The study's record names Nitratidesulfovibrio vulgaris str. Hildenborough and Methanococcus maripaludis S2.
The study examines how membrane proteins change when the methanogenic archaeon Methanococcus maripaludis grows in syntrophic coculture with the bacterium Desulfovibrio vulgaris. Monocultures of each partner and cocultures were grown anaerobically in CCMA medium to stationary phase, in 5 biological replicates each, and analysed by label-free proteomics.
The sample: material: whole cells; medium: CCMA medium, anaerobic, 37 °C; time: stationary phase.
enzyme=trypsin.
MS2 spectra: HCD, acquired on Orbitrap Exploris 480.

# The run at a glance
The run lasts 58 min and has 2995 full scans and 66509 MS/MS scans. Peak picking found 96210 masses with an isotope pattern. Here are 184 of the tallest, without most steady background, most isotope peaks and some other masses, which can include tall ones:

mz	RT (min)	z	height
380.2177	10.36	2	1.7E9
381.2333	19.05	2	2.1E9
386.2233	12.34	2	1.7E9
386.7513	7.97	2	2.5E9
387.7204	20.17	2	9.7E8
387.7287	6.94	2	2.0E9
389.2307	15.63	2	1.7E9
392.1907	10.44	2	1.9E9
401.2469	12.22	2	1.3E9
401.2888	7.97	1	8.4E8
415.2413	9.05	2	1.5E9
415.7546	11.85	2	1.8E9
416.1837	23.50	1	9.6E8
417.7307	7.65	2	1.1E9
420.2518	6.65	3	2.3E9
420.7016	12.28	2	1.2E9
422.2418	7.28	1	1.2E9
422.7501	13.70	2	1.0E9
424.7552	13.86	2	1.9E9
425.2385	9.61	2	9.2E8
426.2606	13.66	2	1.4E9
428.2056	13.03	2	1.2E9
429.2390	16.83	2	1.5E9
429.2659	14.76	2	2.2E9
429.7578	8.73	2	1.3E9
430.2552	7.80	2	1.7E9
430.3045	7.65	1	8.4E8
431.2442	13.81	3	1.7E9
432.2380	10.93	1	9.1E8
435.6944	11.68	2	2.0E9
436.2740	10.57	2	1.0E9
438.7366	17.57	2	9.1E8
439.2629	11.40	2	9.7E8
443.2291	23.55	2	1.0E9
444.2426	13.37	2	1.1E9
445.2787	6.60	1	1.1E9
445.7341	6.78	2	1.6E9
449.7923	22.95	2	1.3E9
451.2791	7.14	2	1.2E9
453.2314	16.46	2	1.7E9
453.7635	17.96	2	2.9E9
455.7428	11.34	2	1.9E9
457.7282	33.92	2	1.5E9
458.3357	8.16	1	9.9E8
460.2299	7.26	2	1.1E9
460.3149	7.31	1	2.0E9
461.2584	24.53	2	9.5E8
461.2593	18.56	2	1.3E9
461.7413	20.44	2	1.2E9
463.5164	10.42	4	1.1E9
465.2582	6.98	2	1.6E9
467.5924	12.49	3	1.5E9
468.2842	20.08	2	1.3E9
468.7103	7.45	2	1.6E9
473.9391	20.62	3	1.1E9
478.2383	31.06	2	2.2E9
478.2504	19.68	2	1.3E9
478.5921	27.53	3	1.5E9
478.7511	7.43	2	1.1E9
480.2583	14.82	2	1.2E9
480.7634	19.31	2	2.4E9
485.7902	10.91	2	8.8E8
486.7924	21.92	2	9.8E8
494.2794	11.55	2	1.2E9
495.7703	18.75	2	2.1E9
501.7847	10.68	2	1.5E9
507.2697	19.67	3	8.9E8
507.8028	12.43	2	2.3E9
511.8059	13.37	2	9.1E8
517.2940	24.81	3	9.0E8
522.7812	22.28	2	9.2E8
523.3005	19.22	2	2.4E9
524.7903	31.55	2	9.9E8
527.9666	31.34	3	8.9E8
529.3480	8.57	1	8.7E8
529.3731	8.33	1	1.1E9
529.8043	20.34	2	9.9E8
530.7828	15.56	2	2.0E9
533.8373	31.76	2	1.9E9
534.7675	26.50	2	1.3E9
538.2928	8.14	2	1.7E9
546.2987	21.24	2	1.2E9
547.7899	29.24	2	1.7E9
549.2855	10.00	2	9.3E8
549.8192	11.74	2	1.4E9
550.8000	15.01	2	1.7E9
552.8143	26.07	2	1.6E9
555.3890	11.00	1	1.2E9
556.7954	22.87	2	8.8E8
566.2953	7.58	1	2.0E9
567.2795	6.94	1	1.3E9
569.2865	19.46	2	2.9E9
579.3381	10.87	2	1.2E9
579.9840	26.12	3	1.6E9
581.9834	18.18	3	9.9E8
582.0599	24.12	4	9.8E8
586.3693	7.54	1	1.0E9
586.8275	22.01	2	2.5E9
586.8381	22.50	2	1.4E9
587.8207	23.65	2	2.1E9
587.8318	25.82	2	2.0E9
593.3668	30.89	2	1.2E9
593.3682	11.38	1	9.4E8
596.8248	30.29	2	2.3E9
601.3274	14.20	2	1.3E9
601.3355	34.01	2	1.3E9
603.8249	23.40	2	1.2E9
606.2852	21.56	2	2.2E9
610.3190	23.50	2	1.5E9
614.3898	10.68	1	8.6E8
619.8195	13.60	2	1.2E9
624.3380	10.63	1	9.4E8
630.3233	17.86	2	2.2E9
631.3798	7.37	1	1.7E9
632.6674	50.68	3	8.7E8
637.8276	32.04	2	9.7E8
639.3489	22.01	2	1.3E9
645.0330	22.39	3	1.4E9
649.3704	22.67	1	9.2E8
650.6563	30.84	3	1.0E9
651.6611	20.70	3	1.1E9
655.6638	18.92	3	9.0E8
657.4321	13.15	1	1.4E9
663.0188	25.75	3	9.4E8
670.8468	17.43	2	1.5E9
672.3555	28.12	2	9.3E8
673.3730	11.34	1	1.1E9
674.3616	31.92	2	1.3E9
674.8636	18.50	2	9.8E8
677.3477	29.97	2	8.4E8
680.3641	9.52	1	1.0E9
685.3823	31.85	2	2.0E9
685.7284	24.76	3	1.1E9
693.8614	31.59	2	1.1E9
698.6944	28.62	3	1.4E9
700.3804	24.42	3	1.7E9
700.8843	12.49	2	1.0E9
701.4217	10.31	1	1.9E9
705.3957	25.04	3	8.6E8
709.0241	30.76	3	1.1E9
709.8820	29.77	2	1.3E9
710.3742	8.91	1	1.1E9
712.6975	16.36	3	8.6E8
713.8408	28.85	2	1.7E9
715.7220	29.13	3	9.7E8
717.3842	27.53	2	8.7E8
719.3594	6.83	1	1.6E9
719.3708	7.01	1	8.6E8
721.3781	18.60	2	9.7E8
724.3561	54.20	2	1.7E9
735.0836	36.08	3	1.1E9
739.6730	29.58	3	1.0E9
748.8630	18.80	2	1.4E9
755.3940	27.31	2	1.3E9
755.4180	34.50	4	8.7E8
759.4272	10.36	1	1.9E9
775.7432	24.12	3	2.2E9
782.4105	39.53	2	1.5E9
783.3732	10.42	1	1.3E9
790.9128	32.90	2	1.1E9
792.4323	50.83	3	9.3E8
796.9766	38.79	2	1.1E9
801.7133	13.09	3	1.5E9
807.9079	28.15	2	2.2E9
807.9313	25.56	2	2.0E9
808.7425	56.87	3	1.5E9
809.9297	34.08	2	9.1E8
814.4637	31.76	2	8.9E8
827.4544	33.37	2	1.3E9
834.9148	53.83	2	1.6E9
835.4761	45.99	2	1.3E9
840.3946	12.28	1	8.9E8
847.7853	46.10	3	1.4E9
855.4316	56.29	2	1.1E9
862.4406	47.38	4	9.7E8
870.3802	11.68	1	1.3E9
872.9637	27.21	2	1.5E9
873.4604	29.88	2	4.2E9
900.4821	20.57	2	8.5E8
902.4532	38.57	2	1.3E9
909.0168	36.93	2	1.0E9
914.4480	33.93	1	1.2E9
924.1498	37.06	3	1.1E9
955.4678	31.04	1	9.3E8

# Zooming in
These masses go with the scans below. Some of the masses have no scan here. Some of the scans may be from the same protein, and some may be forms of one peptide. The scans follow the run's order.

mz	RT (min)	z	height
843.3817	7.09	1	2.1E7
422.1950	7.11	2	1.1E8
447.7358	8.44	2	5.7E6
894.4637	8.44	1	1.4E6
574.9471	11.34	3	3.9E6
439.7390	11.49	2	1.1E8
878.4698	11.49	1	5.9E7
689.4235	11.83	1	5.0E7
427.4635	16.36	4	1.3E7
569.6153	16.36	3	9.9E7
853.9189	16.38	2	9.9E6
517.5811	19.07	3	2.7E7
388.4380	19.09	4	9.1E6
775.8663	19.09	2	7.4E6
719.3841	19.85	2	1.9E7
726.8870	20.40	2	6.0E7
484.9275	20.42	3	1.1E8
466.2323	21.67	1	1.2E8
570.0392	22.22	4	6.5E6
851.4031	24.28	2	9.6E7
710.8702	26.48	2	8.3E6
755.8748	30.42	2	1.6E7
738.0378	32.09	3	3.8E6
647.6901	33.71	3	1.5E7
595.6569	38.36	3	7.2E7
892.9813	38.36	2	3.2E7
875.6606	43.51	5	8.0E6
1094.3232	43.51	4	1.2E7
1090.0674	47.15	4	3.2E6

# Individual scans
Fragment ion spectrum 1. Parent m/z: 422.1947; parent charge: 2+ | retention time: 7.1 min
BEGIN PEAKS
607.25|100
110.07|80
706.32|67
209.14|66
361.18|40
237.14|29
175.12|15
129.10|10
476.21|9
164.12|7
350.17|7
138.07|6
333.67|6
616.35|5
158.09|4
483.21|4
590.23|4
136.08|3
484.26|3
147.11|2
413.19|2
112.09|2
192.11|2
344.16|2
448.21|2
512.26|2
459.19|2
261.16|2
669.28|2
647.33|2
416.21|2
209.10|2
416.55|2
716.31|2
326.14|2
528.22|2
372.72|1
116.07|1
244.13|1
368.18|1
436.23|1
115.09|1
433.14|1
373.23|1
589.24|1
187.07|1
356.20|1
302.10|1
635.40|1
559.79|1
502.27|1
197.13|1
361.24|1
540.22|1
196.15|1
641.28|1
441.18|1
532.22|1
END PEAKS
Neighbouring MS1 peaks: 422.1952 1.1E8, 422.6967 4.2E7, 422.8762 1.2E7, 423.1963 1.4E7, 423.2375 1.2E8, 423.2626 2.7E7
Peptide: HVMDGER, 0.99
Marked peaks: H immonium at 110.07 | R-NH3 immonium at 112.09 | y1-NH3 at 158.09 | y1 at 175.12 | internal GE at 187.07 | a2 at 209.14 | b2 at 237.14 | internal DGE at 302.10 | y3-NH3 at 344.16 | b3-H2O at 350.17 | y3 at 361.18 | b3 at 368.18 | prec-H2O^2 at 413.19 | internal MDGE at 433.14 | y4-NH3 at 459.19 | y4 at 476.21 | b4 at 483.21 | b5 at 540.22 | y5-H2O at 589.24 | y5-NH3 at 590.23 | y5 at 607.25 | y6 at 706.32

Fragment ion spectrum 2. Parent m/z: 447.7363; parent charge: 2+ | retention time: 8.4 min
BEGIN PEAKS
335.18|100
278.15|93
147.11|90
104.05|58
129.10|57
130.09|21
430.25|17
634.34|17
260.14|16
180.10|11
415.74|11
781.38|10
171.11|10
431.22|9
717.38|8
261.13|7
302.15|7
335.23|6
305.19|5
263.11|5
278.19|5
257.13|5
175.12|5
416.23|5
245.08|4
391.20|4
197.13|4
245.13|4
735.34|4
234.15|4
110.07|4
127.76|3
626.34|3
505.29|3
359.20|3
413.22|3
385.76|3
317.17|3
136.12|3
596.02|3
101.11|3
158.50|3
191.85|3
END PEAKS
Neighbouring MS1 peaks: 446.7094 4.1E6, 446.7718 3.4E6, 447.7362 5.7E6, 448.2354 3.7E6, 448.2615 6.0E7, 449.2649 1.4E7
Peptide: LM[Oxidation]ETVASK, 0.99
Marked peaks: K immonium at 101.11 | M immonium at 104.05 | y1-H2O at 129.10 | y1-NH3 at 130.09 | y1 at 147.11 | b2-CH4SO at 197.13 | y2 at 234.15 | b2 at 261.13 | y3 at 305.19 | y7-CH4SO^2 at 359.20 | y7^2 at 391.20 | prec-CH4SO^2 at 415.74 | y5 at 505.29 | y6 at 634.34 | y7-CH4SO at 717.38 | y7 at 781.38

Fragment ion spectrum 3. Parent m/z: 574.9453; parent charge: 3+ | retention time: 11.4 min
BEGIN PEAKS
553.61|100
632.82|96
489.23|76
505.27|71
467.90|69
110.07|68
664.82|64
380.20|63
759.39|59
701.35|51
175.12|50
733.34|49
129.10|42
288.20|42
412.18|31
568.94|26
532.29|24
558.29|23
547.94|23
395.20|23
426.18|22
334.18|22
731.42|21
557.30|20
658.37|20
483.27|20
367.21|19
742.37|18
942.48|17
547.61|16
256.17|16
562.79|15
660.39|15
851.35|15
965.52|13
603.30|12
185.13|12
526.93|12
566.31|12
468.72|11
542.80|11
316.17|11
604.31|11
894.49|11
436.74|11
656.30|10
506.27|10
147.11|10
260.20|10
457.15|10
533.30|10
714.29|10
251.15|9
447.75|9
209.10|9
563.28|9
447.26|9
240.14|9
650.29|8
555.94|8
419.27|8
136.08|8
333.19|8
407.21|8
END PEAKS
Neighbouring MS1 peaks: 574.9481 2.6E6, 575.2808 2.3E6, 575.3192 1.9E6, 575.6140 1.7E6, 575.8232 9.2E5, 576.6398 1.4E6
Peptide: GSIHGM[Oxidation]DHLPEAMRR, 0.99
Marked peaks: H immonium at 110.07 | y1 at 175.12 | b3-H2O at 240.14 | a4 at 367.21 | y6^2 at 380.20 | b4 at 395.20 | b8^2 at 426.18 | y7^2 at 436.74 | internal HGM[Oxidation]D at 457.15 | y12^3 at 489.23 | y8^2 at 505.27 | y13^3 at 526.93 | y4 at 533.30 | prec-CH4SO^3 at 553.61 | y14^3 at 555.94 | y9^2 at 562.79 | prec-H2O^3 at 568.94 | y11-CH4SO^2 at 632.82 | b7-CH4SO at 650.29 | y11-NH3^2 at 656.30 | y11^2 at 664.82 | y12-CH4SO^2 at 701.35 | b7 at 714.29 | y12^2 at 733.34 | y6-NH3 at 742.37 | y6 at 759.39 | b8 at 851.35

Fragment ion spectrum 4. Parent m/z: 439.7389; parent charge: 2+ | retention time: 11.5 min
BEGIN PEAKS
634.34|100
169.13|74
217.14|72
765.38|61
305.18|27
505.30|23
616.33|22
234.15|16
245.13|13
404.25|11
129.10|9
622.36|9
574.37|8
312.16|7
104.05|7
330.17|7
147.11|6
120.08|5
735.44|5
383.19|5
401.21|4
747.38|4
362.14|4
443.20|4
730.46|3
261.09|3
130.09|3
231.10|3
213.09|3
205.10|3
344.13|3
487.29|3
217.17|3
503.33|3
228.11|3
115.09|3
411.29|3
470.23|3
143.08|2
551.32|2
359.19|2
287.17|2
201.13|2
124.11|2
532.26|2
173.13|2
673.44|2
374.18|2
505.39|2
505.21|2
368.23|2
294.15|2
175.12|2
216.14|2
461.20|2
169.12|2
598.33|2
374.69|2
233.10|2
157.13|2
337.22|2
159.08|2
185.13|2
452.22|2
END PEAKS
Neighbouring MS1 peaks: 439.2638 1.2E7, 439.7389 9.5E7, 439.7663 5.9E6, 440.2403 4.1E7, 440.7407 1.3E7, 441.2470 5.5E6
Compared with scan 2, this peptide measures about 15.99 Da lighter. The peaks in common include scan 2's y1, y2, y3, y5 and y6. Shifted by that mass, divided by the ion's charge: that scan's b2 to 245.13, y7 to 765.38, y7^2 to 383.19.
Peptide: LMETVASK, 0.99
Marked peaks: M immonium at 104.05 | y1-H2O at 129.10 | y1-NH3 at 130.09 | y1 at 147.11 | internal AS at 159.08 | internal TV-CO at 173.13 | internal TV at 201.13 | internal ET-H2O at 213.09 | y2-H2O at 216.14 | a2 at 217.14 | internal ET at 231.10 | internal ME-CO at 233.10 | y2 at 234.15 | b2 at 245.13 | internal ME at 261.09 | y3-H2O at 287.17 | y3 at 305.18 | internal ETV-H2O at 312.16 | internal ETV at 330.17 | internal MET-H2O at 344.13 | internal TVAS at 359.19 | internal MET at 362.14 | b3 at 374.18 | y7^2 at 383.19 | internal ETVA at 401.21 | y4 at 404.25 | y5-H2O at 487.29 | y5 at 505.30 | y6-H2O at 616.33 | y6 at 634.34 | y7-H2O at 747.38 | y7 at 765.38

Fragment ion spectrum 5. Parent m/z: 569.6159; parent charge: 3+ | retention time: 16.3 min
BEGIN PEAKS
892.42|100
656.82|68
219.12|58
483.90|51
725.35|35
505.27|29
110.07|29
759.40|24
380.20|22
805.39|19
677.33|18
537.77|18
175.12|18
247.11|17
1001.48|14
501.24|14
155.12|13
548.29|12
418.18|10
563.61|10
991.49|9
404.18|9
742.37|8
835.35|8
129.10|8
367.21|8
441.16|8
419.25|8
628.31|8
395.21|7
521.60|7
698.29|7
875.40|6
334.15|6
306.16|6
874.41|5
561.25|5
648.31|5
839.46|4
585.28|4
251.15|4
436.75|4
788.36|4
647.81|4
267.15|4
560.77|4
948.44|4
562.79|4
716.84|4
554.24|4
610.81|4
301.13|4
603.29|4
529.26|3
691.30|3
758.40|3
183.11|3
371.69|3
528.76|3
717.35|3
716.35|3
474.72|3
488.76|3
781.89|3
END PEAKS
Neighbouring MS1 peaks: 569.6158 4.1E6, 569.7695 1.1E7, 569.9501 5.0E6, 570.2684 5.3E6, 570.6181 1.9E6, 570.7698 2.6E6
Compared with scan 3, the neutral mass is about 15.99 Da lighter. Shared peaks include scan 3's b4, y1, y6, y6^2, y7^2, y8^2 and y9^2. Shifted by that mass, divided by the ion's charge: scan 3's b7 to 698.29, b8 to 835.35, b8^2 to 418.18, y11^2 to 656.82, y12^2 to 725.35.
Peptide: GSIHGMDHLPEAMRR, 0.99
Marked peaks: H immonium at 110.07 | y1 at 175.12 | internal IH at 251.15 | y4^2 at 267.15 | a4 at 367.21 | y6-NH3^2 at 371.69 | y6^2 at 380.20 | b4 at 395.21 | b8^2 at 418.18 | y7^2 at 436.75 | internal HGMD at 441.16 | b9^2 at 474.72 | y12^3 at 483.90 | y8^2 at 505.27 | y13^3 at 521.60 | y9^2 at 562.79 | prec-H2O^3 at 563.61 | internal PEAMR at 585.28 | y10^2 at 628.31 | y11-H2O^2 at 647.81 | y11-NH3^2 at 648.31 | y11^2 at 656.82 | b7 at 698.29 | y12-H2O^2 at 716.35 | y12-NH3^2 at 716.84 | y12^2 at 725.35 | y6-NH3 at 742.37 | y6 at 759.40 | y13^2 at 781.89 | b8 at 835.35 | b9 at 948.44
Apparently also in the isolation window: M[Oxidation]VSQEELMR (2+), giving b2 at 247.11 | y2 at 306.16 | b3 at 334.15 | y3 at 419.25 | y4 at 548.29 | y5 at 677.33 | y6 at 805.39 | y7 at 892.42 | y8 at 991.49

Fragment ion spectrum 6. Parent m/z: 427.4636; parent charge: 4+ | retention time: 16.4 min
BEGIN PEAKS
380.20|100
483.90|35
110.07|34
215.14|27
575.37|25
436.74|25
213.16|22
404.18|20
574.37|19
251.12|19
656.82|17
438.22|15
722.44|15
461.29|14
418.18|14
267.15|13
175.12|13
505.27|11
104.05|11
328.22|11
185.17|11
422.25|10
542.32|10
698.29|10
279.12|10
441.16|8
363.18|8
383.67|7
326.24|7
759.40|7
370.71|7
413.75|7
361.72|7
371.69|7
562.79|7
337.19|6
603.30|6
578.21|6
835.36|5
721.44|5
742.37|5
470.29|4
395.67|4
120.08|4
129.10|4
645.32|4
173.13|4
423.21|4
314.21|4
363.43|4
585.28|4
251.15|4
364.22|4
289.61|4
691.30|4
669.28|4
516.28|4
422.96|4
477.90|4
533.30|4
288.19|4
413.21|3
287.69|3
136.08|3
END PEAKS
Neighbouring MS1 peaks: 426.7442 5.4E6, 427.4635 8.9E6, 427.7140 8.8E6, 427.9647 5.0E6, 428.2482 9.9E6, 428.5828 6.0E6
The same neutral mass as scan 5, in a different charge state and at about the same time. Recurring here: that scan's y4^2, y6, y6^2, y7^2, y8^2, y9^2, y11^2 and y12^3.
Peptide: GSIHGMDHLPEAMRR, 0.99
Marked peaks: M immonium at 104.05 | H immonium at 110.07 | y1 at 175.12 | internal IH at 251.15 | y4^2 at 267.15 | y8^3 at 337.19 | y12^4 at 363.18 | y12^4 13C at 363.43 | y6-NH3^2 at 371.69 | y6^2 at 380.20 | y14^4 at 413.21 | b8^2 at 418.18 | prec-H2O^4 at 422.96 | prec-H2O^4 13C at 423.21 | y7^2 at 436.74 | y11^3 at 438.22 | internal HGMD at 441.16 | y12^3 at 483.90 | y8^2 at 505.27 | y4-NH3 at 516.28 | y4 at 533.30 | y9^2 at 562.79 | internal PEAMR at 585.28 | y5-NH3 at 645.32 | y11^2 at 656.82 | b7 at 698.29 | y6-NH3 at 742.37 | y6 at 759.40 | b8 at 835.36

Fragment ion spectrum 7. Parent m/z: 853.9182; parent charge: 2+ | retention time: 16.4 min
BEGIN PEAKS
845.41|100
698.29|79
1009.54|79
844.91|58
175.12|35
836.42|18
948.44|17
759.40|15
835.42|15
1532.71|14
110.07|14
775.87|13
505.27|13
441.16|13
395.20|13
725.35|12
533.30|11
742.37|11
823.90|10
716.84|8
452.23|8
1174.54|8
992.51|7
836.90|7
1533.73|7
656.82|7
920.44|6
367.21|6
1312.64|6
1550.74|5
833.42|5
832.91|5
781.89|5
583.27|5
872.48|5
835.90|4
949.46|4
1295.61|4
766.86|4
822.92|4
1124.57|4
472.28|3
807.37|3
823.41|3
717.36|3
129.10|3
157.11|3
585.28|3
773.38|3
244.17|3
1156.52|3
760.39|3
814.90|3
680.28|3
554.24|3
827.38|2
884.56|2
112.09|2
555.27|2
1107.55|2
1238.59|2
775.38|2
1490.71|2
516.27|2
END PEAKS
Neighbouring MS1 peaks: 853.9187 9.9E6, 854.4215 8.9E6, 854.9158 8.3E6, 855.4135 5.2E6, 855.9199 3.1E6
Same neutral mass as scan 6, at another charge and at about the same time. Recurring here: that scan's b7, y1, y4, y6, y8^2 and y11^2.
Peptide: GSIHGMDHLPEAMRR, 0.99
Marked peaks: H immonium at 110.07 | R-NH3 immonium at 112.09 | y1-H2O at 157.11 | y1 at 175.12 | a4 at 367.21 | b4 at 395.20 | internal HGMD at 441.16 | b5 at 452.23 | y8^2 at 505.27 | y4-NH3 at 516.27 | y4 at 533.30 | a6 at 555.27 | b6 at 583.27 | internal PEAMR at 585.28 | y11^2 at 656.82 | b7-H2O at 680.28 | b7 at 698.29 | y12-NH3^2 at 716.84 | y12^2 at 725.35 | y6-NH3 at 742.37 | y6 at 759.40 | b14^2 at 766.86 | y13-NH3^2 at 773.38 | y13^2 at 781.89 | prec-H2O^2 at 844.91 | prec-NH3^2 at 845.41 | y7 at 872.48 | a9 at 920.44 | b9 at 948.44 | y8-NH3 at 992.51 | y8 at 1009.54 | y9-NH3 at 1107.55 | y9 at 1124.57 | b11-H2O at 1156.52 | b11 at 1174.54 | y11-NH3 at 1295.61 | y11 at 1312.64 | b14 at 1532.71

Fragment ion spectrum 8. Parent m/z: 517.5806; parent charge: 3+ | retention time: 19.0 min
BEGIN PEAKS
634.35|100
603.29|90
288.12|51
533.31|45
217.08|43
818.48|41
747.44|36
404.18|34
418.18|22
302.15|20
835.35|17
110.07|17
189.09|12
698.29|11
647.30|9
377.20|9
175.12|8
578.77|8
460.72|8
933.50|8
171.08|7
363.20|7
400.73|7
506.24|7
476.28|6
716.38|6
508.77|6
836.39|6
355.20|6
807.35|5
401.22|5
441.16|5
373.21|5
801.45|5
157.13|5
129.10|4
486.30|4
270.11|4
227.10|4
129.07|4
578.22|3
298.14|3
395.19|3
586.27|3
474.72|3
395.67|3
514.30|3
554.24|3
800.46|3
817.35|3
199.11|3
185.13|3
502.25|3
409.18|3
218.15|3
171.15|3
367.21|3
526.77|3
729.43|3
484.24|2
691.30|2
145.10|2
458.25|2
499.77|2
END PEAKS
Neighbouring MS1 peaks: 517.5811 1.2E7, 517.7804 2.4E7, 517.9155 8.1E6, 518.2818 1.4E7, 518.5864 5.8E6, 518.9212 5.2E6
Against scan 7, this peptide measures about 156.10 Da lighter. The peaks in common include that scan's b7 and y1. Moved by the same mass, divided by the ion's charge: scan 7's y4 to 377.20 (y3 here), y6 to 603.29 (y5 here), y7 to 716.38 (y6 here), y11^2 to 578.77 (y10^2 here), y12^2 to 647.30 (y11^2 here).
Peptide: GSIHGMDHLPEAMR, 0.99
Marked peaks: H immonium at 110.07 | y1 at 175.12 | internal PEA at 298.14 | y5^2 at 302.15 | y3 at 377.20 | b8-H2O^2 at 409.18 | b8^2 at 418.18 | internal HGMD at 441.16 | b9^2 at 474.72 | y4 at 506.24 | y10^2 at 578.77 | y5-NH3 at 586.27 | y5 at 603.29 | y11^2 at 647.30 | b7 at 698.29 | y6 at 716.38 | b8-H2O at 817.35 | b8 at 835.35
Apparently also in the isolation window: TDALTGLSTR (2+), giving b2 at 217.08 | b3 at 288.12 | y3 at 363.20 | y4 at 476.28 | b5 at 502.25 | y5 at 533.31 | y6 at 634.35 | y7 at 747.44 | y8 at 818.48 | y9 at 933.50

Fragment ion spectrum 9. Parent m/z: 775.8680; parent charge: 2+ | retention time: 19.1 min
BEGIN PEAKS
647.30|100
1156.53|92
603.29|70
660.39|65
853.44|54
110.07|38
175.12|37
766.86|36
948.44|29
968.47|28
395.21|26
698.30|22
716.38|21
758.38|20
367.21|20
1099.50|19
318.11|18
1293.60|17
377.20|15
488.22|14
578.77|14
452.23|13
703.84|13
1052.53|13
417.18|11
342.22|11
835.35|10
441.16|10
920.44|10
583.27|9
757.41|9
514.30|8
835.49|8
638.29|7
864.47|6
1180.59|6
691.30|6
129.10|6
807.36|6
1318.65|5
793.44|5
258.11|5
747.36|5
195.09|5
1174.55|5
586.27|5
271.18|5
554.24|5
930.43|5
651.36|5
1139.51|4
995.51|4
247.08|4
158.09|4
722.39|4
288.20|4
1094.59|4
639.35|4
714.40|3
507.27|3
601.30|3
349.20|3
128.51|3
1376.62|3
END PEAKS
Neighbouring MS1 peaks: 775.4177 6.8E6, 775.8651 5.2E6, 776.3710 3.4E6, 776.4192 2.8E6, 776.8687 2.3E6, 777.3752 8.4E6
Same neutral mass as scan 8, at another charge and at about the same time. The peaks in common include scan 8's b7, b8, y1, y3, y5, y6, y10^2 and y11^2.
Peptide: GSIHGMDHLPEAMR, 0.99
Marked peaks: H immonium at 110.07 | y1-NH3 at 158.09 | y1 at 175.12 | internal HG at 195.09 | internal MD at 247.08 | a4 at 367.21 | y3 at 377.20 | b4 at 395.21 | internal HGMD at 441.16 | b5 at 452.23 | y10^2 at 578.77 | b6 at 583.27 | y5-NH3 at 586.27 | y5 at 603.29 | y11-H2O^2 at 638.29 | y11^2 at 647.30 | b7 at 698.30 | y12^2 at 703.84 | y6 at 716.38 | y13^2 at 747.36 | prec-H2O^2 at 766.86 | a8 at 807.36 | b8 at 835.35 | y7 at 853.44 | a9 at 920.44 | b9-H2O at 930.43 | b9 at 948.44 | y8 at 968.47 | y9 at 1099.50 | y10-NH3 at 1139.51 | y10 at 1156.53 | b11 at 1174.55 | y11 at 1293.60 | b13 at 1376.62
Apparently also in the isolation window: EQLQGMAAAHPELR (2+), giving b2 at 258.11 | y2 at 288.20 | y4 at 514.30 | y5 at 651.36 | y6 at 722.39 | y7 at 793.44 | y8 at 864.47 | y9 at 995.51 | y10 at 1052.53 | y11 at 1180.59

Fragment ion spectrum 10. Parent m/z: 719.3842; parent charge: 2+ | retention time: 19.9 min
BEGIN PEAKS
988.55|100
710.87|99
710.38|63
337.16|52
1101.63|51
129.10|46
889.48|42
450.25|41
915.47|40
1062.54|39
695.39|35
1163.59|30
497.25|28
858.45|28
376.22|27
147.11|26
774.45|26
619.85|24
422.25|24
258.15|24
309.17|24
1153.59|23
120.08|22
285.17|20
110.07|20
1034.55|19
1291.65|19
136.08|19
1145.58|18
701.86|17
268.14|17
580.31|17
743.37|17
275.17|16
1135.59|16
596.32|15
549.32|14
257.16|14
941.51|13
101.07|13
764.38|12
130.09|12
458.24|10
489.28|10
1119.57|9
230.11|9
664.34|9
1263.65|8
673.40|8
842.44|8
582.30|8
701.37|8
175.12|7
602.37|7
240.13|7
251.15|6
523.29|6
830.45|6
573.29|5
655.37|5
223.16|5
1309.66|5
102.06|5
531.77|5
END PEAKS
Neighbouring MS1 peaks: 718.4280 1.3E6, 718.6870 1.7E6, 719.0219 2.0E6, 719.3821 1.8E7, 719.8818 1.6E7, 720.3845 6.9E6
Peptide: QRPDVVYGFTQK, 0.99
Marked peaks: a1 at 101.07 | F immonium at 120.08 | y1-H2O at 129.10 | y1-NH3 at 130.09 | Y immonium at 136.08 | y1 at 147.11 | internal TQ at 230.11 | y2-H2O at 257.16 | y2-NH3 at 258.15 | b2-NH3 at 268.14 | y2 at 275.17 | b2 at 285.17 | y3 at 376.22 | b8^2 at 458.24 | b4 at 497.25 | y4 at 523.29 | b9^2 at 531.77 | b10-H2O^2 at 573.29 | y5 at 580.31 | b10^2 at 582.30 | b5 at 596.32 | b6 at 695.39 | prec-H2O^2 at 710.38 | prec-NH3^2 at 710.87 | y6 at 743.37 | a7 at 830.45 | y7 at 842.44 | b7 at 858.45 | b8 at 915.47 | y8 at 941.51 | a9 at 1034.55 | b9 at 1062.54 | y10-H2O at 1135.59 | b10-H2O at 1145.58 | y10 at 1153.59 | b10 at 1163.59 | a11 at 1263.65 | b11 at 1291.65

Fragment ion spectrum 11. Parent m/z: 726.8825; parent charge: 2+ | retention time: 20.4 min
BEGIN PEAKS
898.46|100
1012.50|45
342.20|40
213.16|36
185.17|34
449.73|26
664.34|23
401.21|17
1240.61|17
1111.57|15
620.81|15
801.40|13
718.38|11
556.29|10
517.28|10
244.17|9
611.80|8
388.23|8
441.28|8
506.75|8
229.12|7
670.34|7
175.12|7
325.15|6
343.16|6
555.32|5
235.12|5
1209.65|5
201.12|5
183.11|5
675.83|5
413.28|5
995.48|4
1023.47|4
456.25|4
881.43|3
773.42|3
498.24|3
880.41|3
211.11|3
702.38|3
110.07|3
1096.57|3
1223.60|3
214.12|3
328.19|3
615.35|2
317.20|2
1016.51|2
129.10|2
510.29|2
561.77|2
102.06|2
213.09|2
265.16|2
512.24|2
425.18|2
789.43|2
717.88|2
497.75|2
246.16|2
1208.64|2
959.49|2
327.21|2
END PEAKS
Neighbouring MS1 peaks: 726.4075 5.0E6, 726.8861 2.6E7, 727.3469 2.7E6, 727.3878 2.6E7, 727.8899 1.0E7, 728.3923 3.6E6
Peptide: LVEVNPHFEAAAR, 0.90
Marked peaks: E immonium at 102.06 | H immonium at 110.07 | y1 at 175.12 | a2 at 185.17 | internal VE-CO at 201.12 | internal VE-H2O at 211.11 | b2 at 213.16 | internal VN at 214.12 | internal VE at 229.12 | internal PH at 235.12 | y2 at 246.16 | y3 at 317.20 | internal EVN-H2O at 325.15 | internal VEV at 328.19 | b3 at 342.20 | internal EVN at 343.16 | y4 at 388.23 | y7^2 at 401.21 | a4 at 413.28 | b4 at 441.28 | y8^2 at 449.73 | y9-H2O^2 at 497.75 | y9-NH3^2 at 498.24 | y9^2 at 506.75 | y5 at 517.28 | b5 at 555.32 | y10^2 at 556.29 | y11-H2O^2 at 611.80 | y11^2 at 620.81 | y6 at 664.34 | y12^2 at 670.34 | prec-H2O^2 at 717.88 | prec-NH3^2 at 718.38 | b7 at 789.43 | y7 at 801.40 | y8-NH3 at 881.43 | y8 at 898.46 | y9-NH3 at 995.48 | y9 at 1012.50 | y10 at 1111.57 | y11-NH3 at 1223.60 | y11 at 1240.61
Apparently also in the isolation window: WHAETPSAPDAGGEASPETLR (3+), giving y5 at 615.35 | y6 at 702.38 | y7 at 773.42 | y9 at 959.49 | y10 at 1016.51

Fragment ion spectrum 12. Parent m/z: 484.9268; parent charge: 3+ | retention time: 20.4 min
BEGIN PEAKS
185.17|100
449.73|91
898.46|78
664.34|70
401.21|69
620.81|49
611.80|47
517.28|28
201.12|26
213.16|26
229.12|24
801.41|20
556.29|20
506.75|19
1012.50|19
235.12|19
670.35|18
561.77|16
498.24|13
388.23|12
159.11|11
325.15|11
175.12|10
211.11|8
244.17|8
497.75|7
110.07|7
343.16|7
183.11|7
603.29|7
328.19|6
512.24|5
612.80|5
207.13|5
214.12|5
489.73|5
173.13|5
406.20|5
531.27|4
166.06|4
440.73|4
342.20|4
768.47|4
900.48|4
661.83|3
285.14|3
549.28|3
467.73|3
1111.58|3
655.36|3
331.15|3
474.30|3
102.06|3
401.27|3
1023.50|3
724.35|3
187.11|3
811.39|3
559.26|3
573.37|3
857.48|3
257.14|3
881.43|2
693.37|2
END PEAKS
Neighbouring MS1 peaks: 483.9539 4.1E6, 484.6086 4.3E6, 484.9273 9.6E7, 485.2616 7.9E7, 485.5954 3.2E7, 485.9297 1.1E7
The same neutral mass as scan 11, at another charge and at about the same time. Shared peaks include scan 11's y8, y8^2, y9, y9^2, y10, y10^2, y11^2 and y12^2.
Peptide: LVEVNPHFEAAAR, 0.99
Marked peaks: E immonium at 102.06 | H immonium at 110.07 | y1 at 175.12 | a2 at 185.17 | internal VE-CO at 201.12 | internal PH-CO at 207.13 | internal VE-H2O at 211.11 | b2 at 213.16 | internal VN at 214.12 | internal VE at 229.12 | internal PH at 235.12 | internal HF-CO at 257.14 | internal HF at 285.14 | internal EVN-H2O at 325.15 | internal VEV at 328.19 | b3 at 342.20 | internal EVN at 343.16 | y4 at 388.23 | y7^2 at 401.21 | y8-H2O^2 at 440.73 | y8^2 at 449.73 | y9-H2O^2 at 497.75 | y9-NH3^2 at 498.24 | y9^2 at 506.75 | y5 at 517.28 | y10^2 at 556.29 | y11-H2O^2 at 611.80 | y11^2 at 620.81 | y12-NH3^2 at 661.83 | y6 at 664.34 | y12^2 at 670.35 | y7 at 801.41 | y8-NH3 at 881.43 | y8 at 898.46 | y9 at 1012.50 | y10 at 1111.58

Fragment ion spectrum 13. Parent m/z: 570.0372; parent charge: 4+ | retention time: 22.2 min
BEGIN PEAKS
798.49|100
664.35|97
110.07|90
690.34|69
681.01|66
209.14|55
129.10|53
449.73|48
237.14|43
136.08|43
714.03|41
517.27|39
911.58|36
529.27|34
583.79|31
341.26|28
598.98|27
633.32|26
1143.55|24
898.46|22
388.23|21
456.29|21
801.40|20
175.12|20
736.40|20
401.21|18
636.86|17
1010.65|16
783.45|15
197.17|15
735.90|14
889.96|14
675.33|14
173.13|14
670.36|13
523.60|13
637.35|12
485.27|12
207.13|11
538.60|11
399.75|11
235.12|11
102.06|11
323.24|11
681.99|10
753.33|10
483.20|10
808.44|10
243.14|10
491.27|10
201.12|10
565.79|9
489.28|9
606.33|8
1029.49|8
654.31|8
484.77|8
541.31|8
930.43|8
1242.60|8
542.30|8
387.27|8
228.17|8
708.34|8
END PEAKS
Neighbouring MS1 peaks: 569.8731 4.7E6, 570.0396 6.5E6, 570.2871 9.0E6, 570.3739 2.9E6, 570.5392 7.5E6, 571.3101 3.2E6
Relative to scan 12, this peptide measures about 824.36 Da heavier. Recurring here: that scan's y1, y4, y5, y6, y7, y7^2, y8 and y8^2.
Peptide: HVMDGERLVEVNPHFEAAAR, 0.99
Marked peaks: E immonium at 102.06 | H immonium at 110.07 | y1 at 175.12 | internal PH-CO at 207.13 | a2 at 209.14 | internal PH at 235.12 | b2 at 237.14 | y4 at 388.23 | y7^2 at 401.21 | y8^2 at 449.73 | b4 at 483.20 | y5 at 517.27 | b14^3 at 538.60 | prec-NH3^4 at 565.79 | b10^2 at 583.79 | y16^3 at 598.98 | b11^2 at 633.32 | b17^3 at 654.31 | y6 at 664.35 | y18^3 at 681.01 | b12^2 at 690.34 | y19^3 at 714.03 | y7 at 801.40 | y8 at 898.46

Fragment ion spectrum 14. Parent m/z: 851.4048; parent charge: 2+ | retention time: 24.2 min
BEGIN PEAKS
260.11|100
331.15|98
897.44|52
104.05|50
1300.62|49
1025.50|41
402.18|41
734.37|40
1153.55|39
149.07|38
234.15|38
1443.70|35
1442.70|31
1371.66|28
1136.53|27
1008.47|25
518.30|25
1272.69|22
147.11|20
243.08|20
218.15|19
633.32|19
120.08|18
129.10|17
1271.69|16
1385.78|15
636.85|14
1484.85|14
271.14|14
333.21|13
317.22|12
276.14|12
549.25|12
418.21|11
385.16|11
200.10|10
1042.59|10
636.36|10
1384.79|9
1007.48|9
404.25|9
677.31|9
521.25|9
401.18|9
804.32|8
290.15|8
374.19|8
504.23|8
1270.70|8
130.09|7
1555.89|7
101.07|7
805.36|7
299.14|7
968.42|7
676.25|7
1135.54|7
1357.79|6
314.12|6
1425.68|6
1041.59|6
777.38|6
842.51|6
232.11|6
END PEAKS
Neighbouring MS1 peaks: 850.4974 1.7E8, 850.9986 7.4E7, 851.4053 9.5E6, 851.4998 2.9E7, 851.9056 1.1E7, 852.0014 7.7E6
Peptide: MQAAFQQYTDNAVSK, 0.99
Marked peaks: Q immonium at 101.07 | M immonium at 104.05 | F immonium at 120.08 | y1-H2O at 129.10 | y1-NH3 at 130.09 | y1 at 147.11 | internal QA at 200.10 | a2 at 232.11 | y2 at 234.15 | b2-NH3 at 243.08 | b2 at 260.11 | internal QAA at 271.14 | internal FQ at 276.14 | internal AAF at 290.15 | b3-NH3 at 314.12 | b3 at 331.15 | y3 at 333.21 | a4 at 374.19 | b4-NH3 at 385.16 | b4 at 402.18 | y4 at 404.25 | internal QAAF at 418.21 | y5 at 518.30 | a5 at 521.25 | b5 at 549.25 | y6 at 633.32 | b6 at 677.31 | y7 at 734.37 | y14-NH3^2 at 777.38 | y8 at 897.44 | b8 at 968.42 | y9-H2O at 1007.48 | y9-NH3 at 1008.47 | y9 at 1025.50 | y10-H2O at 1135.54 | y10-NH3 at 1136.53 | y10 at 1153.55 | y11 at 1300.62 | y12 at 1371.66 | y13-NH3 at 1425.68 | y13 at 1442.70 | y13 13C at 1443.70

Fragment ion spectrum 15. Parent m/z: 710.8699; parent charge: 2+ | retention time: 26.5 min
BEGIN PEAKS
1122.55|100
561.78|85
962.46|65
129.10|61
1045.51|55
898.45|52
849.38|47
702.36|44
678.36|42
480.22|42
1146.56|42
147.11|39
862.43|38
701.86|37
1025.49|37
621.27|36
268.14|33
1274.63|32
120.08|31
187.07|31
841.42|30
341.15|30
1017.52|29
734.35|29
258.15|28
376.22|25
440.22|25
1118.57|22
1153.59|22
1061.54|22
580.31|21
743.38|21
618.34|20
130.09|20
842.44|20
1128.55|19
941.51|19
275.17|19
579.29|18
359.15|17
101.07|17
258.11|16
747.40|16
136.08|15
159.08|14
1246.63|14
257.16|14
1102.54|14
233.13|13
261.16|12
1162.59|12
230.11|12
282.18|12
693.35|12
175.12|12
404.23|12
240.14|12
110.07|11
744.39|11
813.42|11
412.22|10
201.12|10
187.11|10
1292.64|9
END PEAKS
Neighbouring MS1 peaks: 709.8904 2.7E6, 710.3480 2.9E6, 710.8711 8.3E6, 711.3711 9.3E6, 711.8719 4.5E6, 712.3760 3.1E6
Against scan 10, this peptide measures about 17.03 Da lighter. Recurring here: scan 10's y1, y2, y3, y5, y6, y7, y8 and y10. Shifted by that mass: scan 10's b2 to 268.14, b4 to 480.22, b5 to 579.29, b6 to 678.36, b7 to 841.42.
Peptide: [Gln->pyro-Glu]-QRPDVVYGFTQK, 0.99
Marked peaks: Q immonium at 101.07 | F immonium at 120.08 | y1-H2O at 129.10 | y1-NH3 at 130.09 | Y immonium at 136.08 | y1 at 147.11 | internal TQ at 230.11 | y2-H2O at 257.16 | y2-NH3 at 258.15 | b2 at 268.14 | y2 at 275.17 | y3 at 376.22 | b4 at 480.22 | b5 at 579.29 | y5 at 580.31 | b6 at 678.36 | prec-H2O^2 at 701.86 | prec-NH3^2 at 702.36 | y6 at 743.38 | a7 at 813.42 | b7 at 841.42 | y7 at 842.44 | b8 at 898.45 | y8 at 941.51 | a9 at 1017.52 | b9 at 1045.51 | a10 at 1118.57 | b10-H2O at 1128.55 | b10 at 1146.56 | y10 at 1153.59 | a11 at 1246.63 | b11 at 1274.63

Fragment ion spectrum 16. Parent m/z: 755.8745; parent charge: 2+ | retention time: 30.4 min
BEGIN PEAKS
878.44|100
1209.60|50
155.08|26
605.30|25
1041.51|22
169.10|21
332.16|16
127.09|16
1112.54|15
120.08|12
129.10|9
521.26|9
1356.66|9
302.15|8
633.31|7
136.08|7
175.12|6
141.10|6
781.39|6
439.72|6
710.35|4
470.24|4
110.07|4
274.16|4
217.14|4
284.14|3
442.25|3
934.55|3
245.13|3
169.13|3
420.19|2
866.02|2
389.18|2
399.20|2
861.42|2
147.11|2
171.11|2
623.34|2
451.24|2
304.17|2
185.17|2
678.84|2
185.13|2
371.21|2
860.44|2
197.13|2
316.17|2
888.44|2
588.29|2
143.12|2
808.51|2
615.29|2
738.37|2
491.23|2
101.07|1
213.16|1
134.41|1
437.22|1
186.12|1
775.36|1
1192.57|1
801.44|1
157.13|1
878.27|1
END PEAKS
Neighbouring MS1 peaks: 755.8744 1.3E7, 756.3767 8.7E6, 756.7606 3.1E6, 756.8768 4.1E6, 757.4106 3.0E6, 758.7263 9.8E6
Peptide: GPFPAYPASTFAER, 0.99
Marked peaks: F immonium at 120.08 | a2 at 127.09 | Y immonium at 136.08 | internal PA-CO at 141.10 | b2 at 155.08 | internal PA at 169.10 | y1 at 175.12 | internal PF-CO at 217.14 | internal PF at 245.13 | a3 at 274.16 | b3-H2O at 284.14 | b3 at 302.15 | internal FPA at 316.17 | internal PAY at 332.16 | a4 at 371.21 | b4 at 399.20 | y8^2 at 439.72 | a5 at 442.25 | b5 at 470.24 | y9^2 at 521.26 | y11^2 at 605.30 | b6-H2O at 615.29 | b6 at 633.31 | y12^2 at 678.84 | y6 at 710.35 | y7 at 781.39 | y8-H2O at 860.44 | y8-NH3 at 861.42 | y8 at 878.44 | y9 at 1041.51 | y10 at 1112.54 | y11-NH3 at 1192.57 | y11 at 1209.60 | y12 at 1356.66

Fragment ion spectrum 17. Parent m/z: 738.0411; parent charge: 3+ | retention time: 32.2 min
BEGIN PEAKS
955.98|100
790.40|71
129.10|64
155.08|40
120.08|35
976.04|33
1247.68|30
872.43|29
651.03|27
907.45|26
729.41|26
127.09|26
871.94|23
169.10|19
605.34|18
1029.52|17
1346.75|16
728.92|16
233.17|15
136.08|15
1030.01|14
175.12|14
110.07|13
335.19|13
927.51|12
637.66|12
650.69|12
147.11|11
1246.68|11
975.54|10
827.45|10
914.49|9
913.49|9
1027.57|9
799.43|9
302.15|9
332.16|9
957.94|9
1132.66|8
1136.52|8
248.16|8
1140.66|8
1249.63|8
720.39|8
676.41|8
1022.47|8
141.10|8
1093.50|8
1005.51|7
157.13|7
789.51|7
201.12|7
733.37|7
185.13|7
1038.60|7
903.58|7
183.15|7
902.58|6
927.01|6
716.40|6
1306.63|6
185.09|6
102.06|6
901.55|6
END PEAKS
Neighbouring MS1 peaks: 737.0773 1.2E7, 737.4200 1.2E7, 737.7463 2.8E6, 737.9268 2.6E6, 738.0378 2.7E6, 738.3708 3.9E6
Against scan 16, the neutral mass is about 701.37 Da heavier. Shared peaks include that scan's b2, b3 and y1. Moved by the same mass, divided by the ion's charge: scan 16's y8^2 to 790.40 (y14^2 here), y9^2 to 871.94 (y15^2 here), y11^2 to 955.98 (y17^2 here), y12^2 to 1029.52 (y18^2 here).
Peptide: GPFPAYPASTFAERDLGPYR, 0.90
Marked peaks: E immonium at 102.06 | F immonium at 120.08 | a2 at 127.09 | Y immonium at 136.08 | internal PA-CO at 141.10 | b2 at 155.08 | internal PA at 169.10 | y1 at 175.12 | b3 at 302.15 | internal PAY at 332.16 | y5 at 605.34 | y17^3 at 637.66 | y13-NH3^2 at 733.37 | y14^2 at 790.40 | y15^2 at 871.94 | y15^2 13C at 872.43 | y16^2 at 907.45 | y17^2 at 955.98 | y8 at 1005.51 | y18^2 at 1029.52

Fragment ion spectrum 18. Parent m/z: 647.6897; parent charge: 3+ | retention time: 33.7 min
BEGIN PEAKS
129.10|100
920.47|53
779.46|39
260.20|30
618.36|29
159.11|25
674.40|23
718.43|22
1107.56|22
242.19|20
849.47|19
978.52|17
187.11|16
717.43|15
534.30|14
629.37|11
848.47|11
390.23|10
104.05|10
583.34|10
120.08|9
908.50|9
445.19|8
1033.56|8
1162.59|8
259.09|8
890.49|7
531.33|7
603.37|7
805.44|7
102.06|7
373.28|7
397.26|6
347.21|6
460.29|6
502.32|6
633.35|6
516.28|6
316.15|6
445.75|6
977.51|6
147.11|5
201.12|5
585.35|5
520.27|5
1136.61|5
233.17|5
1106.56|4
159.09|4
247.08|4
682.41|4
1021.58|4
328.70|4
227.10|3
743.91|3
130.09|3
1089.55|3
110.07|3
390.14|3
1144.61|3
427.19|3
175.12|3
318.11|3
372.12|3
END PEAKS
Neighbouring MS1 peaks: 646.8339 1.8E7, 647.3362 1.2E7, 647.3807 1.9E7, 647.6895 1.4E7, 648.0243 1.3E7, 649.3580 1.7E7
Peptide: RVFVTAMDIEPVWHLK, 0.99
Marked peaks: E immonium at 102.06 | M immonium at 104.05 | H immonium at 110.07 | F immonium at 120.08 | y1-H2O at 129.10 | y1-NH3 at 130.09 | y1 at 147.11 | W immonium at 159.09 | y2-H2O at 242.19 | y2 at 260.20 | internal AMD at 318.11 | b6-H2O^2 at 328.70 | y6^2 at 390.23 | y3 at 397.26 | y7-H2O^2 at 445.75 | b4 at 502.32 | internal PVWH at 520.27 | y4 at 583.34 | b5-H2O at 585.35 | b5 at 603.37 | internal PVWHL at 633.35 | b6 at 674.40 | y5 at 682.41 | y6 at 779.46 | b7 at 805.44 | y7-H2O at 890.49 | y7 at 908.50 | b8 at 920.47 | y8 at 1021.58 | b9 at 1033.56 | y9 at 1136.61 | b10 at 1162.59

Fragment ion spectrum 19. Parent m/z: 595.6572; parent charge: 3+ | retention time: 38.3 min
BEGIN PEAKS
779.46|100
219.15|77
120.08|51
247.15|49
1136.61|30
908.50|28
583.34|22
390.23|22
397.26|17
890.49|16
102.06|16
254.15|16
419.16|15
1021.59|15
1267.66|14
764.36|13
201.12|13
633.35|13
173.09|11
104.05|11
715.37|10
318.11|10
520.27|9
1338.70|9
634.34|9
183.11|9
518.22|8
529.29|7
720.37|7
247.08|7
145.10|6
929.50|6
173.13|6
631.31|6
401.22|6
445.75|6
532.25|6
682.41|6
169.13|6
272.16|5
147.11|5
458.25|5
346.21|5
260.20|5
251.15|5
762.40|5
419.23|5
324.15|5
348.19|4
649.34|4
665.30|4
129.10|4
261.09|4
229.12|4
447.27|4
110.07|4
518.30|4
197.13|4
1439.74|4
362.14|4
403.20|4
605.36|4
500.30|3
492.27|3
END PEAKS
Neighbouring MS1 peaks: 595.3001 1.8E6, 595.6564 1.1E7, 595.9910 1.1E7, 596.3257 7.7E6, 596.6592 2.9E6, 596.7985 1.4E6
Relative to scan 18, this peptide measures about 156.10 Da lighter. Recurring here: scan 18's y3, y4, y5, y6, y6^2, y7, y8 and y9. Moved by the same mass: scan 18's b4 to 346.21 (b3 here), b5 to 447.27 (b4 here), b6 to 518.30 (b5 here), b7 to 649.34 (b6 here), b8 to 764.36 (b7 here).
Peptide: VFVTAMDIEPVWHLK, 0.99
Marked peaks: E immonium at 102.06 | M immonium at 104.05 | H immonium at 110.07 | F immonium at 120.08 | y1-H2O at 129.10 | internal TA-CO at 145.10 | y1 at 147.11 | internal PV-CO at 169.13 | internal TA at 173.09 | internal VT-CO at 173.13 | internal VT-H2O at 183.11 | internal PV at 197.13 | internal VT at 201.12 | a2 at 219.15 | internal DI at 229.12 | internal MD at 247.08 | b2 at 247.15 | internal HL at 251.15 | internal VTA-H2O at 254.15 | y2 at 260.20 | internal VTA at 272.16 | internal AMD at 318.11 | internal WH at 324.15 | b3 at 346.21 | internal FVT at 348.19 | y6^2 at 390.23 | y3 at 397.26 | internal VTAM at 403.20 | internal TAMD at 419.16 | internal FVTA at 419.23 | y7-H2O^2 at 445.75 | b4 at 447.27 | b5 at 518.30 | internal PVWH at 520.27 | y4 at 583.34 | internal PVWHL at 633.35 | y10^2 at 634.34 | b6 at 649.34 | y5 at 682.41 | y12^2 at 720.37 | b7 at 764.36 | y6 at 779.46 | y7-H2O at 890.49 | y7 at 908.50 | y8 at 1021.59 | y9 at 1136.61 | y10 at 1267.66 | y11 at 1338.70 | y12 at 1439.74

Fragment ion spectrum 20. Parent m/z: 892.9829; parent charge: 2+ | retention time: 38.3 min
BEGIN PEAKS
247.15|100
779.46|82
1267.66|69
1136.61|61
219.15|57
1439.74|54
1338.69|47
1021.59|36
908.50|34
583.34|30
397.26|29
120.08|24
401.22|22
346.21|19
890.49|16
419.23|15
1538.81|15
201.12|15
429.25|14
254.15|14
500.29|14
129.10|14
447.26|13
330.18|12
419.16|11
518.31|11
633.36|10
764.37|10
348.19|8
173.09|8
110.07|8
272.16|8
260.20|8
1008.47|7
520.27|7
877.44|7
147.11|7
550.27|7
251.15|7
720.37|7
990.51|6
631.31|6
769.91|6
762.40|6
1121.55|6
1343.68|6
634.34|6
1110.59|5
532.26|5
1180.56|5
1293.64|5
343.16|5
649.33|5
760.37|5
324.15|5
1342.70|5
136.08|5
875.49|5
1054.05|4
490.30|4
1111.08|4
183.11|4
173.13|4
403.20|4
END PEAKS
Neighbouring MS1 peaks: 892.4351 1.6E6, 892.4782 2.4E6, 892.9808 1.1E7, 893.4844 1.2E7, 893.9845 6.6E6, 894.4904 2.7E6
Same neutral mass as scan 19, at another charge and at about the same time. The peaks in common include scan 19's y6, y7, y8, y9, y10, y11, y12 and y12^2.
Peptide: VFVTAMDIEPVWHLK, 0.99
Marked peaks: H immonium at 110.07 | F immonium at 120.08 | y1-H2O at 129.10 | y1 at 147.11 | internal TA at 173.09 | internal VT-CO at 173.13 | internal VT-H2O at 183.11 | internal VT at 201.12 | a2 at 219.15 | b2 at 247.15 | internal HL at 251.15 | internal VTA-H2O at 254.15 | y2 at 260.20 | internal VTA at 272.16 | internal WH at 324.15 | internal FVT-H2O at 330.18 | b3 at 346.21 | internal FVT at 348.19 | y3 at 397.26 | internal VTAM at 403.20 | internal TAMD at 419.16 | internal FVTA at 419.23 | b4-H2O at 429.25 | b4 at 447.26 | b5-H2O at 500.29 | internal PVWH at 520.27 | y4 at 583.34 | internal PVWHL at 633.36 | y12^2 at 720.37 | b7 at 764.37 | y13^2 at 769.91 | y6 at 779.46 | y7-H2O at 890.49 | y7 at 908.50 | y8 at 1021.59 | y9 at 1136.61 | y10 at 1267.66 | y11 at 1338.69 | y12 at 1439.74 | y13 at 1538.81

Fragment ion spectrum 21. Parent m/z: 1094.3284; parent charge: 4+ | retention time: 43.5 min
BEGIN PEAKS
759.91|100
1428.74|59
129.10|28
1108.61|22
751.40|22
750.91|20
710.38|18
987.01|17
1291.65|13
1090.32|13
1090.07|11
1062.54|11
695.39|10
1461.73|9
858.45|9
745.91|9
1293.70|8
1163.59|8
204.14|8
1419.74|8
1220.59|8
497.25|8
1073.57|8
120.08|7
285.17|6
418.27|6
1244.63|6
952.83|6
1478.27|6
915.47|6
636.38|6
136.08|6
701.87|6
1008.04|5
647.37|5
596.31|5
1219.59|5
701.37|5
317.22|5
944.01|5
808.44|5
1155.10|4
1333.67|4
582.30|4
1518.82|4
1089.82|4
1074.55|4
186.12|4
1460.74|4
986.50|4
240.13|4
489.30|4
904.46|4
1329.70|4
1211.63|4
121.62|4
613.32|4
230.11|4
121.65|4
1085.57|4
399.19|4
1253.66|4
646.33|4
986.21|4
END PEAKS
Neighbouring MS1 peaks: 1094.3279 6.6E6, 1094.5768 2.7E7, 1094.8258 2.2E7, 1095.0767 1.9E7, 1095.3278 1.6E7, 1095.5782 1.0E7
Relative to scan 10, the neutral mass is about 2936.53 Da heavier. Shared peaks include scan 10's b5, b6, b7, b8, b9, b10, b10^2 and b11.
Peptide: QRPDVVYGFTQKVPTGLGAMYLTVNETDGKPFEVFATIGK, 0.95
Marked peaks: F immonium at 120.08 | y1-H2O at 129.10 | Y immonium at 136.08 | y2-H2O at 186.12 | y2 at 204.14 | internal TQ at 230.11 | b2 at 285.17 | y3 at 317.22 | y4 at 418.27 | y5 at 489.30 | b4 at 497.25 | b10^2 at 582.30 | b5 at 596.31 | y6 at 636.38 | b11^2 at 646.33 | y12^2 at 647.37 | b6 at 695.39 | b12-H2O^2 at 701.37 | b12-NH3^2 at 701.87 | b12^2 at 710.38 | b13-H2O^2 at 750.91 | b13-NH3^2 at 751.40 | b13^2 at 759.91 | b14^2 at 808.44 | b7 at 858.45 | b8 at 915.47 | b17^2 at 944.01 | y27^3 at 952.83 | b19^2 at 1008.04 | b9 at 1062.54 | b20^2 at 1073.57 | prec-H2O^4 at 1089.82 | prec-NH3^4 at 1090.07 | prec-NH3^4 13C at 1090.32 | y10 at 1108.61 | b21^2 at 1155.10 | b10 at 1163.59 | b22^2 at 1211.63 | y23^2 at 1244.63 | b23-NH3^2 at 1253.66 | b11 at 1291.65 | y25^2 at 1329.70 | b12 at 1419.74 | y27^2 at 1428.74 | y28^2 at 1478.27 | b13 at 1518.82

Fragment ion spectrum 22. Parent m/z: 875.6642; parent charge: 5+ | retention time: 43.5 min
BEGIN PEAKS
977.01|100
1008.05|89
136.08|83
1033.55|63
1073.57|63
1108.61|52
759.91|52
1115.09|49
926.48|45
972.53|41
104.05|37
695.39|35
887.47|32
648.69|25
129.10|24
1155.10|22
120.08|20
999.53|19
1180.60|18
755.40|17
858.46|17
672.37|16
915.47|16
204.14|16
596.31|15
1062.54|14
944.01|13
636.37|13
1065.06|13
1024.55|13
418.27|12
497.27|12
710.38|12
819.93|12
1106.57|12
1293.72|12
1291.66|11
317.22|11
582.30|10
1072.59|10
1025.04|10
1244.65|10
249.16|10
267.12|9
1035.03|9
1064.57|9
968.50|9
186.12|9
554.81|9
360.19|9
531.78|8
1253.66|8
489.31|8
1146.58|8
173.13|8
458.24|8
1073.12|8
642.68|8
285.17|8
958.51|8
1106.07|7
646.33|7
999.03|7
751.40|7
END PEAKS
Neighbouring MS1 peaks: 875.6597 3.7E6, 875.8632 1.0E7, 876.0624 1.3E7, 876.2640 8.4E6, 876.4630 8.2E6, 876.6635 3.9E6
The same neutral mass as scan 21, in a different charge state and at about the same time. The peaks in common include that scan's b20^2, b21^2, y2, y3, y4, y5, y6 and y10.
Peptide: QRPDVVYGFTQKVPTGLGAMYLTVNETDGKPFEVFATIGK, 0.99
Marked peaks: M immonium at 104.05 | F immonium at 120.08 | y1-H2O at 129.10 | Y immonium at 136.08 | y2-H2O at 186.12 | y2 at 204.14 | b2 at 285.17 | y3 at 317.22 | y4 at 418.27 | b8^2 at 458.24 | y5 at 489.31 | b9^2 at 531.78 | y10^2 at 554.81 | b10^2 at 582.30 | b5 at 596.31 | y6 at 636.37 | b11^2 at 646.33 | b18^3 at 648.69 | b19^3 at 672.37 | b6 at 695.39 | b12^2 at 710.38 | b13-NH3^2 at 751.40 | y14^2 at 755.40 | b13^2 at 759.91 | y15^2 at 819.93 | b7 at 858.46 | b16^2 at 887.47 | b8 at 915.47 | y17^2 at 926.48 | b17^2 at 944.01 | y18-NH3^2 at 968.50 | b18^2 at 972.53 | y18^2 at 977.01 | b19-NH3^2 at 999.53 | b19^2 at 1008.05 | y19-H2O^2 at 1024.55 | y19-NH3^2 at 1025.04 | y19^2 at 1033.55 | b9 at 1062.54 | b20-H2O^2 at 1064.57 | b20-NH3^2 at 1065.06 | b20^2 at 1073.57 | y20-H2O^2 at 1106.07 | y20-NH3^2 at 1106.57 | y10 at 1108.61 | y20^2 at 1115.09 | b21^2 at 1155.10 | y21^2 at 1180.60 | b23-NH3^2 at 1253.66 | b11 at 1291.66 | y12 at 1293.72

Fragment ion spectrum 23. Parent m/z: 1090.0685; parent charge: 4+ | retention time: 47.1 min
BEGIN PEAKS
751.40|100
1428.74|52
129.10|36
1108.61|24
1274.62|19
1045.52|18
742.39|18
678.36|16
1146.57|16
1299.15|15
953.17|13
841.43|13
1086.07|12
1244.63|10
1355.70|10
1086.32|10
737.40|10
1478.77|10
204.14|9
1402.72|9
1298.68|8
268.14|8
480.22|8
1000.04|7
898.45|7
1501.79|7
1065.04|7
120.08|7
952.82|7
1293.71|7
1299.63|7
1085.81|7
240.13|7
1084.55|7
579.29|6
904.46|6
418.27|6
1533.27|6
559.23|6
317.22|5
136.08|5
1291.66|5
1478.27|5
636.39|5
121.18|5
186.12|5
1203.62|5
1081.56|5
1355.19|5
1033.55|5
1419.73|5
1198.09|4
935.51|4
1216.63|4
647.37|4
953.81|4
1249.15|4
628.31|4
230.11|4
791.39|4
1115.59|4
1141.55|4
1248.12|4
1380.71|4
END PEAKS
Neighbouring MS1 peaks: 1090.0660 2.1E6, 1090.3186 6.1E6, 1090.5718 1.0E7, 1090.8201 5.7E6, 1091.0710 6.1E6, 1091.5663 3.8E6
Against scan 21, this peptide measures about 17.04 Da lighter. Recurring here: scan 21's y3, y4, y10, y12^2, y23^2, y27^2, y27^3 and y28^2. Shifted by that mass: scan 21's b4 to 480.22, b6 to 678.36, b7 to 841.43, b8 to 898.45, b9 to 1045.52.
Peptide: [Gln->pyro-Glu]-QRPDVVYGFTQKVPTGLGAMYLTVNETDGKPFEVFATIGK, 0.90
Marked peaks: F immonium at 120.08 | y1-H2O at 129.10 | Y immonium at 136.08 | y2-H2O at 186.12 | y2 at 204.14 | internal TQ at 230.11 | b2 at 268.14 | y3 at 317.22 | y4 at 418.27 | b4 at 480.22 | b5 at 579.29 | y12^2 at 647.37 | b6 at 678.36 | b13-H2O^2 at 742.39 | b13^2 at 751.40 | b7 at 841.43 | b8 at 898.45 | y27^3 at 952.82 | y19^2 at 1033.55 | b9 at 1045.52 | b20^2 at 1065.04 | prec-NH3^4 at 1085.81 | prec-NH3^4 13C at 1086.07 | prec-NH3^4 13C2 at 1086.32 | y10 at 1108.61 | b10 at 1146.57 | y23^2 at 1244.63 | b11 at 1274.62 | y12 at 1293.71 | b12 at 1402.72 | y27-H2O^2 at 1419.73 | y27^2 at 1428.74 | y28^2 at 1478.27 | y28^2 13C at 1478.77 | b13 at 1501.79

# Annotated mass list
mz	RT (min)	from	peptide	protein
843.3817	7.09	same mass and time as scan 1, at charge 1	HVMDGER	Vitamin B12-dependent ribonucleotide reductase (Q725P5)
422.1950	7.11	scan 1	HVMDGER	Vitamin B12-dependent ribonucleotide reductase (Q725P5)
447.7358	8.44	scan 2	LM[Oxidation]ETVASK	Vitamin B12-dependent ribonucleotide reductase (Q725P5)
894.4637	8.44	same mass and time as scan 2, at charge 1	LM[Oxidation]ETVASK	Vitamin B12-dependent ribonucleotide reductase (Q725P5)
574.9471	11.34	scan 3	GSIHGM[Oxidation]DHLPEAMRR	Vitamin B12-dependent ribonucleotide reductase (Q725P5)
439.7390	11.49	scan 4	LMETVASK	Vitamin B12-dependent ribonucleotide reductase (Q725P5)
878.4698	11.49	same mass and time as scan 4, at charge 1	LMETVASK	Vitamin B12-dependent ribonucleotide reductase (Q725P5)
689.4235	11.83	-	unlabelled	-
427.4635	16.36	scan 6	GSIHGMDHLPEAMRR	Vitamin B12-dependent ribonucleotide reductase (Q725P5)
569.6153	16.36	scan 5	GSIHGMDHLPEAMRR	Vitamin B12-dependent ribonucleotide reductase (Q725P5)
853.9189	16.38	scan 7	GSIHGMDHLPEAMRR	Vitamin B12-dependent ribonucleotide reductase (Q725P5)
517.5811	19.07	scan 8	GSIHGMDHLPEAMR	Vitamin B12-dependent ribonucleotide reductase (Q725P5)
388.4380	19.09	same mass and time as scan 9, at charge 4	GSIHGMDHLPEAMR	Vitamin B12-dependent ribonucleotide reductase (Q725P5)
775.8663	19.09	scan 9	GSIHGMDHLPEAMR	Vitamin B12-dependent ribonucleotide reductase (Q725P5)
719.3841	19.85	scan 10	QRPDVVYGFTQK	Vitamin B12-dependent ribonucleotide reductase (Q725P5)
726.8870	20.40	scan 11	LVEVNPHFEAAAR	Vitamin B12-dependent ribonucleotide reductase (Q725P5)
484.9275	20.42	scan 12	LVEVNPHFEAAAR	Vitamin B12-dependent ribonucleotide reductase (Q725P5)
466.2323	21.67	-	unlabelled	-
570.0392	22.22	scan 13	HVMDGERLVEVNPHFEAAAR	Vitamin B12-dependent ribonucleotide reductase (Q725P5)
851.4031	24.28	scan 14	MQAAFQQYTDNAVSK	Vitamin B12-dependent ribonucleotide reductase (Q725P5)
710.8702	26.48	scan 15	[Gln->pyro-Glu]-QRPDVVYGFTQK	Vitamin B12-dependent ribonucleotide reductase (Q725P5)
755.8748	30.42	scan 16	GPFPAYPASTFAER	Vitamin B12-dependent ribonucleotide reductase (Q725P5)
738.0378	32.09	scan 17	GPFPAYPASTFAERDLGPYR	Vitamin B12-dependent ribonucleotide reductase (Q725P5)
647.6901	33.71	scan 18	RVFVTAMDIEPVWHLK	Vitamin B12-dependent ribonucleotide reductase (Q725P5)
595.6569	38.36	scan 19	VFVTAMDIEPVWHLK	Vitamin B12-dependent ribonucleotide reductase (Q725P5)
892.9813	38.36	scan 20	VFVTAMDIEPVWHLK	Vitamin B12-dependent ribonucleotide reductase (Q725P5)
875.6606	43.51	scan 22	QRPDVVYGFTQKVPTGLGAMYLTVNETDGKPFEVFATIGK	Vitamin B12-dependent ribonucleotide reductase (Q725P5)
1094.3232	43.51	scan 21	QRPDVVYGFTQKVPTGLGAMYLTVNETDGKPFEVFATIGK	Vitamin B12-dependent ribonucleotide reductase (Q725P5)
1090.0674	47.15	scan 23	[Gln->pyro-Glu]-QRPDVVYGFTQKVPTGLGAMYLTVNETDGKPFEVFATIGK	Vitamin B12-dependent ribonucleotide reductase (Q725P5)

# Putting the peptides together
- Scans 1, 2, 3, 4, 5, 6, 7, 8, 9, 10, 11, 12, 13, 14, 15, 16, 17, 18, 19, 20, 21, 22 and 23: 13 peptides of Vitamin B12-dependent ribonucleotide reductase (DVU_3379, Q725P5, Nitratidesulfovibrio vulgaris). These scans cover residues 436-455, 489-508, 517-569 and 631-670 of its 777 residues.